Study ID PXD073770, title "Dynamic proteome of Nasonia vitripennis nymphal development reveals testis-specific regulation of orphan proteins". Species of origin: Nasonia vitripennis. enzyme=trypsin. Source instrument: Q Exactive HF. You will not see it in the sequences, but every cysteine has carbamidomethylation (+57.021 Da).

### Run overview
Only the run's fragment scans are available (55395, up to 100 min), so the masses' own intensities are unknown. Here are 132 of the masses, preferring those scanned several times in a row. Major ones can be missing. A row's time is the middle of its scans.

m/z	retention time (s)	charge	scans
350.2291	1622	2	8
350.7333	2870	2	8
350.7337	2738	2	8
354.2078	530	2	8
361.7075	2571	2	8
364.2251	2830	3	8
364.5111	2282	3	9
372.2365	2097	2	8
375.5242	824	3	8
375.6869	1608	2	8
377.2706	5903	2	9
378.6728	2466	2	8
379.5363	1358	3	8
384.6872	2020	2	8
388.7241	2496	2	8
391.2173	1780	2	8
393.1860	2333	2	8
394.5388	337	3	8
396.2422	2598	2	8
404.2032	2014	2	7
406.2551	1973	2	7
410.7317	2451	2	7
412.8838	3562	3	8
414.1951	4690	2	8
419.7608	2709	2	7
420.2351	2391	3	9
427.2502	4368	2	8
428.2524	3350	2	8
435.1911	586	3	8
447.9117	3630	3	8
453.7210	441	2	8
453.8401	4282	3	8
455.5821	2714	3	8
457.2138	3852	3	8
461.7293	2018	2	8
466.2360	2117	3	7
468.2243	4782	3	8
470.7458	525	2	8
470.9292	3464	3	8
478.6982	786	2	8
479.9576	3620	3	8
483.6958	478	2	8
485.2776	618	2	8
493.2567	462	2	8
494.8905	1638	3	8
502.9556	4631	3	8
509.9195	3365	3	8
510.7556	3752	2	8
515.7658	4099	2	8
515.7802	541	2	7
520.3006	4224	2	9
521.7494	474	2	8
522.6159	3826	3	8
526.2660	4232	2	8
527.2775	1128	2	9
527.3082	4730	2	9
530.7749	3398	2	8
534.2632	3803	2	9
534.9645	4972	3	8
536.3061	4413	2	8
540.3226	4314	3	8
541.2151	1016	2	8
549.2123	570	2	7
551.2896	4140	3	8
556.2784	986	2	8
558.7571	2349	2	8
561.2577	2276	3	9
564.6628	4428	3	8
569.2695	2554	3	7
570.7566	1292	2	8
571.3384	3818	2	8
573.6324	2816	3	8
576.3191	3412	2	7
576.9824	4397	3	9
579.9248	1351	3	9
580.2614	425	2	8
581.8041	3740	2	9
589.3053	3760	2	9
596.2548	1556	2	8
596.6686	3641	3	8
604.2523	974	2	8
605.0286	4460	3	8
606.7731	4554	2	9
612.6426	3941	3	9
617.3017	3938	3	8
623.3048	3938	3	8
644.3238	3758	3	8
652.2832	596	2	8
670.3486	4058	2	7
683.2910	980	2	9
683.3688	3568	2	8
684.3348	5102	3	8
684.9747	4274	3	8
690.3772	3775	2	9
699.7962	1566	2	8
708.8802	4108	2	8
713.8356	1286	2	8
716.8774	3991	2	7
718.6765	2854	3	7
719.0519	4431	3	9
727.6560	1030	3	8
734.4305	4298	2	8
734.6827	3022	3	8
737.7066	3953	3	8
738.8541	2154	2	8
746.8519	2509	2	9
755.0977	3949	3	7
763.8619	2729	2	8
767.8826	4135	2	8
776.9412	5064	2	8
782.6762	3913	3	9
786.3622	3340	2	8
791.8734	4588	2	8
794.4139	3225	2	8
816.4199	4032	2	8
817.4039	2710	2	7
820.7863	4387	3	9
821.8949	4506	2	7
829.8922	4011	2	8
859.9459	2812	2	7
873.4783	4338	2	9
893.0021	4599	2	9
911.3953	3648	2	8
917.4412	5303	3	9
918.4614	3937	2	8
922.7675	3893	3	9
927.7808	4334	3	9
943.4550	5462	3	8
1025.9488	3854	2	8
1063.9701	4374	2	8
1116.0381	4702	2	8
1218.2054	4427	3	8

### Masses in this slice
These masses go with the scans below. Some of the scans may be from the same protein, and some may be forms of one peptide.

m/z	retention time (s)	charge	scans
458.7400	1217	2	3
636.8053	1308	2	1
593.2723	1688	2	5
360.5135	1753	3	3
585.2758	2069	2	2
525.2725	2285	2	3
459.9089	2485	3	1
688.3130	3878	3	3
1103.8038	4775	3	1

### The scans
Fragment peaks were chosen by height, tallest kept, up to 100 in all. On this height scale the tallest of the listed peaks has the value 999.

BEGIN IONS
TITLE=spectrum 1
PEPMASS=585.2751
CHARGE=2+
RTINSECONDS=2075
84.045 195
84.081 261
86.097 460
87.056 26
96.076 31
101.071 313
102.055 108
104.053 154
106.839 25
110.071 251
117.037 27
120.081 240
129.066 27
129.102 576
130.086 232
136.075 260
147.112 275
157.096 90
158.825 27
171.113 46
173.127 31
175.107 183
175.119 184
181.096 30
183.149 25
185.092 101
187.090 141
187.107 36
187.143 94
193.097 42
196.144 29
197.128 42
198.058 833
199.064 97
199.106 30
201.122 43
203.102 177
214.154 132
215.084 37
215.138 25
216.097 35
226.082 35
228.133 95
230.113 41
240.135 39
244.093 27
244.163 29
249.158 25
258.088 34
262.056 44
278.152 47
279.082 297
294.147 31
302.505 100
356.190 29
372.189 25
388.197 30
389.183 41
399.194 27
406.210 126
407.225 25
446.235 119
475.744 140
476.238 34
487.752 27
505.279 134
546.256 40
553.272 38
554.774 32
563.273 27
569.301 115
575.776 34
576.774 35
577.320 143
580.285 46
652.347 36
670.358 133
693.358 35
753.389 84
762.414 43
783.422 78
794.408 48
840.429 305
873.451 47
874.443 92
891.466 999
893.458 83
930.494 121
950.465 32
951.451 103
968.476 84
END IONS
ID: MM(ox)PTINYQR
Match confidence: tentative
Also possible: M(ox)MPTINYQR (speculative)
Peaks accounted for (best match): 891.47 is y7; 86.10 is imm. L/I; 101.07 is imm. Q; 279.08 is b2; 136.08 is imm. Y; 84.05 is imm. Q-17; 175.12 is y1; 104.05 is imm. M; 446.24 is y7^2; 874.44 is y7-17; 794.41 is y6; 873.45 is y7-18; 580.29 is y4; 553.27 is precursor-64^2; 215.08 is b2-64; 693.36 is y5; 576.77 is precursor-17^2; 87.06 is imm. N
Likely interfering peptide: TTQSTFVQMK (2+), giving 147.11 is y1; 203.10 is b2; 278.15 is y2; 406.21 is y3; 505.28 is y4; 652.35 is y5; 840.43 is y7

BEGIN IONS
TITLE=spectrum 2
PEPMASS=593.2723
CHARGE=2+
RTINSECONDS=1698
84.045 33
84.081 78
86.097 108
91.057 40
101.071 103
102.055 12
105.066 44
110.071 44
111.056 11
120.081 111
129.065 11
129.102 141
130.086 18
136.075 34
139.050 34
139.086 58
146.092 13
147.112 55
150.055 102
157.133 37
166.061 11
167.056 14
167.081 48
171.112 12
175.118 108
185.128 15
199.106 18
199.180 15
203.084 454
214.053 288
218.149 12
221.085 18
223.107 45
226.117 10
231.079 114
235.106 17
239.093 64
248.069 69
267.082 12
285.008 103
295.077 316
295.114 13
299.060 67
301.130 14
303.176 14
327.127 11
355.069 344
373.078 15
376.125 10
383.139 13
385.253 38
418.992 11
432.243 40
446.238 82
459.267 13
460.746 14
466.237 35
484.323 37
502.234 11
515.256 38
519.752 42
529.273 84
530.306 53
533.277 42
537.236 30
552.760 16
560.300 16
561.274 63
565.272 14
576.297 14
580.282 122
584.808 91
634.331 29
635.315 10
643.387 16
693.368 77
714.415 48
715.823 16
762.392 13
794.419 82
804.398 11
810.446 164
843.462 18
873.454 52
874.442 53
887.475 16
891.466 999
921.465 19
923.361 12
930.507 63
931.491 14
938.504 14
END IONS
ID: M(ox)M(ox)PTINYQR
Match confidence: firm
Peaks accounted for: 891.47 is y7; 295.08 is b2; 580.28 is y4; 231.08 is b2-64; 175.12 is y1; 86.10 is imm. L/I; 101.07 is imm. Q; 794.42 is y6; 446.24 is y7^2; 693.37 is y5; 561.27 is precursor-64^2; 874.44 is y7-17; 873.45 is y7-18; 519.75 is y8^2; 466.24 is y3; 136.08 is imm. Y; 84.05 is imm. Q-17; 303.18 is y2; 267.08 is a2
Likely interfering peptide: SCQPNDVPLR (2+), giving 248.07 is b2; 376.13 is b3; 385.25 is y3; 484.32 is y4; 810.45 is y7; 938.50 is y8

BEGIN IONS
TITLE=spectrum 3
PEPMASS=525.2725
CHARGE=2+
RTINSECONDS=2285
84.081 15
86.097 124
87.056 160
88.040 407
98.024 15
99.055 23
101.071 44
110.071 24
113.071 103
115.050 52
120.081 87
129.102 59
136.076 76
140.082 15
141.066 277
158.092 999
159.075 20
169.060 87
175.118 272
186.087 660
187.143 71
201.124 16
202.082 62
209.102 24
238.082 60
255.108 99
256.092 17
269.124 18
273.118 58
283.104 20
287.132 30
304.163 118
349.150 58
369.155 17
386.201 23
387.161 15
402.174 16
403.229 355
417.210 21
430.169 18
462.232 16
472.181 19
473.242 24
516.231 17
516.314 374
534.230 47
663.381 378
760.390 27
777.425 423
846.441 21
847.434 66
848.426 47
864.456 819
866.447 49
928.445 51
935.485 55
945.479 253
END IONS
ID: NASNFIVER
Match confidence: firm
Peaks accounted for: 158.09 is a2; 864.46 is y7; 186.09 is b2; 777.43 is y6; 663.38 is y5; 516.31 is y4; 403.23 is y3; 141.07 is int(AS-18); 175.12 is y1; 87.06 is a1; 86.10 is imm. L/I; 304.16 is y2; 255.11 is b3-18; 169.06 is b2-17; 120.08 is imm. F; 847.43 is y7-17; 202.08 is int(SN); 349.15 is int(SNF); 273.12 is b3; 935.49 is y8; 534.23 is b5; 287.13 is y2-17; 760.39 is y6-17; 386.20 is y3-17; 846.44 is y7-18; 159.08 is int(AS); 369.16 is b4-18; 256.09 is b3-17; 462.23 is int(SNFI); 387.16 is b4

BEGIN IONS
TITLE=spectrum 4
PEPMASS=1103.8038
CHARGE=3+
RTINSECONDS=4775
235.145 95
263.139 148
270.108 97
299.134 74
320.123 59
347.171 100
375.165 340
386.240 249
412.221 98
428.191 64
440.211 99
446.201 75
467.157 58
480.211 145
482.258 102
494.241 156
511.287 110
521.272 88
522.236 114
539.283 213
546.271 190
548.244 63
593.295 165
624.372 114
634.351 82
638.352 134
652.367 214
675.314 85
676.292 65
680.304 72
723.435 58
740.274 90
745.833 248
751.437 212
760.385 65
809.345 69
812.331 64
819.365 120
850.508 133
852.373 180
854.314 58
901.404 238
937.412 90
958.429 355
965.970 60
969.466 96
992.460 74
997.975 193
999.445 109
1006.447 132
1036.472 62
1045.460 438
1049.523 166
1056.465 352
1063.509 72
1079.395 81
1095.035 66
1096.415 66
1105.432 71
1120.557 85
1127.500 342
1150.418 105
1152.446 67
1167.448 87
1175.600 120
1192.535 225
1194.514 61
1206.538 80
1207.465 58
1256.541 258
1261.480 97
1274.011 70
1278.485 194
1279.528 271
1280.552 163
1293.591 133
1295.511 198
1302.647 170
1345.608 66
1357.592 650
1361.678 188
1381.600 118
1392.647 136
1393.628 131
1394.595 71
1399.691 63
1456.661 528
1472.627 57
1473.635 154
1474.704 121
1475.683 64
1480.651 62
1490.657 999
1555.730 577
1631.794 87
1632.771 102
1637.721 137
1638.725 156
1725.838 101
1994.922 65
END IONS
ID: DGFM(ox)CLNNQAGAPNYFPNSFSGPEECPAAK selected as M+3
Match confidence: firm
Peaks accounted for: 1490.66 is y14; 1045.46 is y10; 958.43 is y9; 375.17 is int(PNY); 386.24 is y4; 745.83 is y14^2; 901.40 is y8; 1192.54 is y11; 1295.51 is b12; 1278.49 is b12-17; 546.27 is y5; 1638.73 is y15 isotope; 1473.64 is y14-17; 1637.72 is y15; 1006.45 is y18^2; 819.37 is y15^2; 522.24 is int(PNYF); 1150.42 is b10-17; 740.27 is b6; 1167.45 is b10; 675.31 is y6; 1079.40 is b9-17; 446.20 is int(APNY); 299.13 is int(PNS); 1096.42 is b9; 428.19 is int(NNQA); 320.12 is b3; 467.16 is b4; 854.31 is b7

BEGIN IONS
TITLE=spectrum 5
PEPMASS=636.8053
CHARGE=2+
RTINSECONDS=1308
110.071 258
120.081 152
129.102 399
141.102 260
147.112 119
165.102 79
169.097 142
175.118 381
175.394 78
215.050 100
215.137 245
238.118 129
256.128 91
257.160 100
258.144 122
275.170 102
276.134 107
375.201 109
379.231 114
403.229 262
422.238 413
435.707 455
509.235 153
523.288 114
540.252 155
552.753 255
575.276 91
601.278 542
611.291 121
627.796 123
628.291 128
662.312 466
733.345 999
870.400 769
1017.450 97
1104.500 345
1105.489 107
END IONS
ID: APSFHASGDVER
Match confidence: firm
Peaks accounted for: 733.35 is y7; 870.40 is y8; 601.28 is y11^2; 662.31 is y6; 435.71 is y8^2; 175.12 is y1; 1104.50 is y10; 403.23 is y3; 141.10 is a2; 110.07 is imm. H; 552.75 is y10^2; 540.25 is b5; 509.24 is y9^2; 120.08 is imm. F; 169.10 is b2; 238.12 is b3-18; 628.29 is precursor-17^2; 627.80 is precursor-18^2; 611.29 is b6; 256.13 is b3; 575.28 is y5

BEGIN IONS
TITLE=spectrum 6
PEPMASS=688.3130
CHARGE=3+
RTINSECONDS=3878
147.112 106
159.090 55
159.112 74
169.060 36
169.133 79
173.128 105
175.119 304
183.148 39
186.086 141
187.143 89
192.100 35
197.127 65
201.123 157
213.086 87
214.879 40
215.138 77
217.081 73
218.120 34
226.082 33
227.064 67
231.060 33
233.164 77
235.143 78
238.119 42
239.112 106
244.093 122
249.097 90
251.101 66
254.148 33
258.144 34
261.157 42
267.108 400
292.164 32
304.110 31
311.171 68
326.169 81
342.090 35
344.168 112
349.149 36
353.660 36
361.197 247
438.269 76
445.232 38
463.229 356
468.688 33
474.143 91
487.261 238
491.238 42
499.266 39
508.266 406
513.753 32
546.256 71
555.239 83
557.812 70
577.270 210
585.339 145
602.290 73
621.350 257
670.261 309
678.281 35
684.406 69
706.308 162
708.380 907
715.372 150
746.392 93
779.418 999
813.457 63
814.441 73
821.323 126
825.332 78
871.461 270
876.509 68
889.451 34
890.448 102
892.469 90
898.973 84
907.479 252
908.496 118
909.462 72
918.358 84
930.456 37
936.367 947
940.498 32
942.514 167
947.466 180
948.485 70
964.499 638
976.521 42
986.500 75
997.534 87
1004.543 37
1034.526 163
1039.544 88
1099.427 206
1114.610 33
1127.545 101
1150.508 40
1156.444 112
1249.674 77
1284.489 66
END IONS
ID: HEPVNEDDYGQASLFWR
Match confidence: firm
Peaks accounted for: 779.42 is y6; 936.37 is b8; 708.38 is y5; 964.50 is y8; 508.27 is y3; 267.11 is b2; 463.23 is b4; 670.26 is int(PVNEDD); 175.12 is y1; 621.35 is y4; 907.48 is y7; 361.20 is y2; 577.27 is b5; 1099.43 is b9; 947.47 is y8-17; 706.31 is b6; 201.12 is int(SL); 186.09 is int(GQ); 244.09 is int(NE); 344.17 is y2-17; 1156.44 is b10; 239.11 is a2; 173.13 is int(SL-28); 890.45 is y7-17; 474.14 is int(NEDD); 249.10 is b2-18; 918.36 is b8-18; 555.24 is int(PVNED); 326.17 is int(EPV); 169.13 is int(PV-28); 233.16 is int(LF-28); 311.17 is int(PVN); 197.13 is int(PV); 159.09 is imm. W; 491.24 is y3-17; 261.16 is int(LF); 445.23 is y7-18^2; 353.66 is b6^2; 349.15 is int(YGQ); 678.28 is b12^2; 468.69 is b8^2; 231.06 is int(DD); 226.08 is int(NE-18)

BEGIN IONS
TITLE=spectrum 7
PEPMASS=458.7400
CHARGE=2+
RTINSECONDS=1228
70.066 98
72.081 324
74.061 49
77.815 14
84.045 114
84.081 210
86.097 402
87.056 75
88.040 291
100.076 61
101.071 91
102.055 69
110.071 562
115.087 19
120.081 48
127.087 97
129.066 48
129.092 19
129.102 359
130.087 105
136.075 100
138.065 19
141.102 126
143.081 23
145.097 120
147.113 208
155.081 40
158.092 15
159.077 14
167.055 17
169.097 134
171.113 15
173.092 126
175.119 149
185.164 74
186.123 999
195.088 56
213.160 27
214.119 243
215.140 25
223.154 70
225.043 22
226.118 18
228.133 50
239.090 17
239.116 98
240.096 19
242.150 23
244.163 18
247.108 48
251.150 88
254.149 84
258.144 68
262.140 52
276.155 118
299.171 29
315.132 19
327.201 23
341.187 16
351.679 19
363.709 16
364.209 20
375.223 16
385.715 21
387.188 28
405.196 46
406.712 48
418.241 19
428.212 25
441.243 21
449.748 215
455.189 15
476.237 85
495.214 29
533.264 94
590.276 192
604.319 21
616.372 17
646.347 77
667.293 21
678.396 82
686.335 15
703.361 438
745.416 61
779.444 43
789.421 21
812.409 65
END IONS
ID: NVLNAEEK
Match confidence: firm
Peaks accounted for: 186.12 is a2; 703.36 is y6; 86.10 is imm. L/I; 129.10 is y1-18; 72.08 is imm. V; 214.12 is b2; 84.08 is imm. K-17; 147.11 is y1; 590.28 is y5; 276.16 is y2; 84.05 is imm. E-18; 130.09 is y1-17; 476.24 is y4; 87.06 is a1; 185.16 is int(VL-28); 102.06 is imm. E; 258.14 is y2-18; 228.13 is int(LN); 405.20 is y3; 299.17 is int(LNA); 387.19 is y3-18; 213.16 is int(VL); 428.21 is int(LNAE); 327.20 is b3; 441.24 is b4; 686.34 is y6-17

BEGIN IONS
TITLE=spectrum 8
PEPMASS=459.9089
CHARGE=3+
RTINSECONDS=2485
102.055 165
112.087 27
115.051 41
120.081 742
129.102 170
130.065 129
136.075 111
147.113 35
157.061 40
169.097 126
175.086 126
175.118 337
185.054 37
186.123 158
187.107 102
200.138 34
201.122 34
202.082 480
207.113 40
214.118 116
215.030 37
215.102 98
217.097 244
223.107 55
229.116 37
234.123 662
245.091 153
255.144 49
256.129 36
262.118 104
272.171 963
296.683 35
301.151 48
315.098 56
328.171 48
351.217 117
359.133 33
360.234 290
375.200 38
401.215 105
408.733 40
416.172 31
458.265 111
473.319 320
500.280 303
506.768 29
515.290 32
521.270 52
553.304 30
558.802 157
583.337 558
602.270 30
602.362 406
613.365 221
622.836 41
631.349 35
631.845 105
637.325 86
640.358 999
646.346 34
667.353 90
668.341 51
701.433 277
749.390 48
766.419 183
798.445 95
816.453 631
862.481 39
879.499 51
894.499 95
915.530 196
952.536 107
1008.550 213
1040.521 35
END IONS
ID: NFSNVDVELGKR
Match confidence: firm
Peaks accounted for: 120.08 is imm. F; 234.12 is a2; 816.45 is y7; 602.36 is y5; 175.12 is y1; 473.32 is y4; 360.23 is y3; 701.43 is y6; 915.53 is y8; 102.06 is imm. E; 558.80 is y10^2; 245.09 is b2-17; 351.22 is y6^2; 458.27 is y8^2; 262.12 is b2; 798.45 is y7-18; 301.15 is int(SNV); 408.73 is y7^2; 515.29 is y9^2; 506.77 is y9-17^2; 112.09 is imm. R-17
Likely interfering peptide: VNGRPLELVEPR (3+), giving 214.12 is b2; 272.17 is y2; 401.22 is y3; 500.28 is y4; 613.37 is y5; 766.42 is b7; 879.50 is b8

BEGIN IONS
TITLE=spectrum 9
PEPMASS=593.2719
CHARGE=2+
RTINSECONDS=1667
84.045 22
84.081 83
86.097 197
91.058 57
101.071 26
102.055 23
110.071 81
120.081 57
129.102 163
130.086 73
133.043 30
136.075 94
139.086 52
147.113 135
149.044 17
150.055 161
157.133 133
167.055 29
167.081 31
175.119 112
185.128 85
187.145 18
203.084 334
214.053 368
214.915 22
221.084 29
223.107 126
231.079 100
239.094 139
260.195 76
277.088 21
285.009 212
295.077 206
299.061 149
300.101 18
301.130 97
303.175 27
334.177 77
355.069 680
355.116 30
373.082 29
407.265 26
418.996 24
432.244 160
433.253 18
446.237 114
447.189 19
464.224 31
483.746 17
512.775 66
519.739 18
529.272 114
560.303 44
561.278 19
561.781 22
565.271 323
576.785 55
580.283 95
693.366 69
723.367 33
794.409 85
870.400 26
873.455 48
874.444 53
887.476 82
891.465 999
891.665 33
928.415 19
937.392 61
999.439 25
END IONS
The same precursor as scan 2. Shared peaks include that scan's b2, y1, y2, y4, y5, y6, y7 and y7^2.
ID: M(ox)M(ox)PTINYQR
Match confidence: firm
Peaks accounted for: 891.47 is y7; 295.08 is b2; 86.10 is imm. L/I; 446.24 is y7^2; 175.12 is y1; 231.08 is b2-64; 580.28 is y4; 136.08 is imm. Y; 794.41 is y6; 693.37 is y5; 874.44 is y7-17; 873.46 is y7-18; 303.18 is y2; 101.07 is imm. Q; 84.05 is imm. Q-17
Likely interfering peptide: ALEM(ox)YQPSTK (2+), giving 147.11 is y1; 185.13 is b2; 432.24 is y4; 560.30 is y5; 723.37 is y6; 870.40 is y7; 999.44 is y8

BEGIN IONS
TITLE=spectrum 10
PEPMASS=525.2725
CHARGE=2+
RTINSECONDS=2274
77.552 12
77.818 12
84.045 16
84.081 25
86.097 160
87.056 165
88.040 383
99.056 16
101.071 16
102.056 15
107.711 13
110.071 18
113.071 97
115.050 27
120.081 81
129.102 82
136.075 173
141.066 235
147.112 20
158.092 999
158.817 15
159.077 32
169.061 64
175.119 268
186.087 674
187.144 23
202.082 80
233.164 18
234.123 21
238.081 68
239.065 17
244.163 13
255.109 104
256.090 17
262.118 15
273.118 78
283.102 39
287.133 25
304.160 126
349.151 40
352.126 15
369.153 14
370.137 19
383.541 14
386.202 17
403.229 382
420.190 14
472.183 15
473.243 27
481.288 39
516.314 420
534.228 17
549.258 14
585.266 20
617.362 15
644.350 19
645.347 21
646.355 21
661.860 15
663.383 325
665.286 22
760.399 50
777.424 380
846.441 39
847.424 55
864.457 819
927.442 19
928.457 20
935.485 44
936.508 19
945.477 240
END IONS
The same precursor as scan 3 and at about the same time. The peaks in common include that scan's y1, y2, y3, y4, y5, y6, y7 and y8.
ID: NASNFIVER
Match confidence: firm
Peaks accounted for: 158.09 is a2; 864.46 is y7; 186.09 is b2; 516.31 is y4; 403.23 is y3; 777.42 is y6; 663.38 is y5; 175.12 is y1; 141.07 is int(AS-18); 87.06 is a1; 86.10 is imm. L/I; 304.16 is y2; 255.11 is b3-18; 120.08 is imm. F; 202.08 is int(SN); 273.12 is b3; 169.06 is b2-17; 847.42 is y7-17; 760.40 is y6-17; 935.49 is y8; 349.15 is int(SNF); 846.44 is y7-18; 159.08 is int(AS); 287.13 is y2-17; 234.12 is int(NF-28); 646.36 is y5-17; 370.14 is b4-17; 534.23 is b5; 386.20 is y3-17; 256.09 is b3-17; 84.05 is imm. E-18; 262.12 is int(NF); 102.06 is imm. E; 369.15 is b4-18

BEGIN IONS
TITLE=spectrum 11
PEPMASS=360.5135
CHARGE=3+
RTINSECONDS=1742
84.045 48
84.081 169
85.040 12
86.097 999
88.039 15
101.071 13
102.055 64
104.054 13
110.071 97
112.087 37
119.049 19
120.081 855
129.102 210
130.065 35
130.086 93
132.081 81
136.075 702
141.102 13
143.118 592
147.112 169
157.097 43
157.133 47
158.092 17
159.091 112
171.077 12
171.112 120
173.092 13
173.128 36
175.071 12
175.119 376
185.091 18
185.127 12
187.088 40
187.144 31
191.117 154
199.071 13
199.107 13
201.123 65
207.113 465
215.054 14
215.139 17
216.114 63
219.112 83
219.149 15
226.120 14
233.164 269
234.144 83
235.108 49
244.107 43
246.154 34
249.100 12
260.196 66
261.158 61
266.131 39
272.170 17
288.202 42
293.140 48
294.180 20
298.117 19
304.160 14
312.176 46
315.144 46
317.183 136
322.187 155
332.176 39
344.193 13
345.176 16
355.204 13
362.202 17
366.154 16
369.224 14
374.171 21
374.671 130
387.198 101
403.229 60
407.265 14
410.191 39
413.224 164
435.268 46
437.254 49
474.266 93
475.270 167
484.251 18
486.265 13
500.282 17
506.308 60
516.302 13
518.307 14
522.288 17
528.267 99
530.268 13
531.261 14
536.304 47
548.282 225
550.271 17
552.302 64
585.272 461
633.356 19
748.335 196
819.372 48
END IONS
ID: LFAYGDTHR
Match confidence: firm
Peaks accounted for: 86.10 is imm. L/I; 120.08 is imm. F; 136.08 is imm. Y; 207.11 is y3^2; 585.27 is y5; 175.12 is y1; 233.16 is a2; 748.34 is y6; 413.22 is y3; 191.12 is int(FA-28); 374.67 is y6^2; 110.07 is imm. H; 219.11 is int(FA); 261.16 is b2; 235.11 is int(AY); 819.37 is y7; 293.14 is y5^2; 312.18 is y2; 410.19 is y7^2; 112.09 is imm. R-17; 158.09 is y1-17; 366.15 is y6-17^2; 88.04 is imm. D

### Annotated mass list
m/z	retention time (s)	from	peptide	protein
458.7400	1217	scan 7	NVLNAEEK	Catalase (A0A7M7QCG1)
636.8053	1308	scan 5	APSFHASGDVER	Catalase (A0A7M7QCG1)
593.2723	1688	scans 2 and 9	M(ox)M(ox)PTINYQR	Catalase (A0A7M7QCG1)
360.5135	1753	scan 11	LFAYGDTHR	Catalase (A0A7M7QCG1)
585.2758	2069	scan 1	MM(ox)PTINYQR (site uncertain)	Catalase (A0A7M7QCG1)
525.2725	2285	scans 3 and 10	NASNFIVER	Catalase (A0A7M7QCG1)
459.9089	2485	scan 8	NFSNVDVELGKR	Catalase (A0A7M7QCG1)
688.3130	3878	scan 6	HEPVNEDDYGQASLFWR	Catalase (A0A7M7QCG1)
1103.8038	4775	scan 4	DGFM(ox)CLNNQAGAPNYFPNSFSGPEECPAAK selected as M+3	Catalase (A0A7M7QCG1)

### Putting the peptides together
- Scans 1, 2, 3, 4, 5, 6, 7, 8, 9, 10 and 11: 8 peptides of Catalase (A0A7M7QCG1). These scans cover residues 457-465, 483-558, 571-579 and 583-594 of its 615 residues.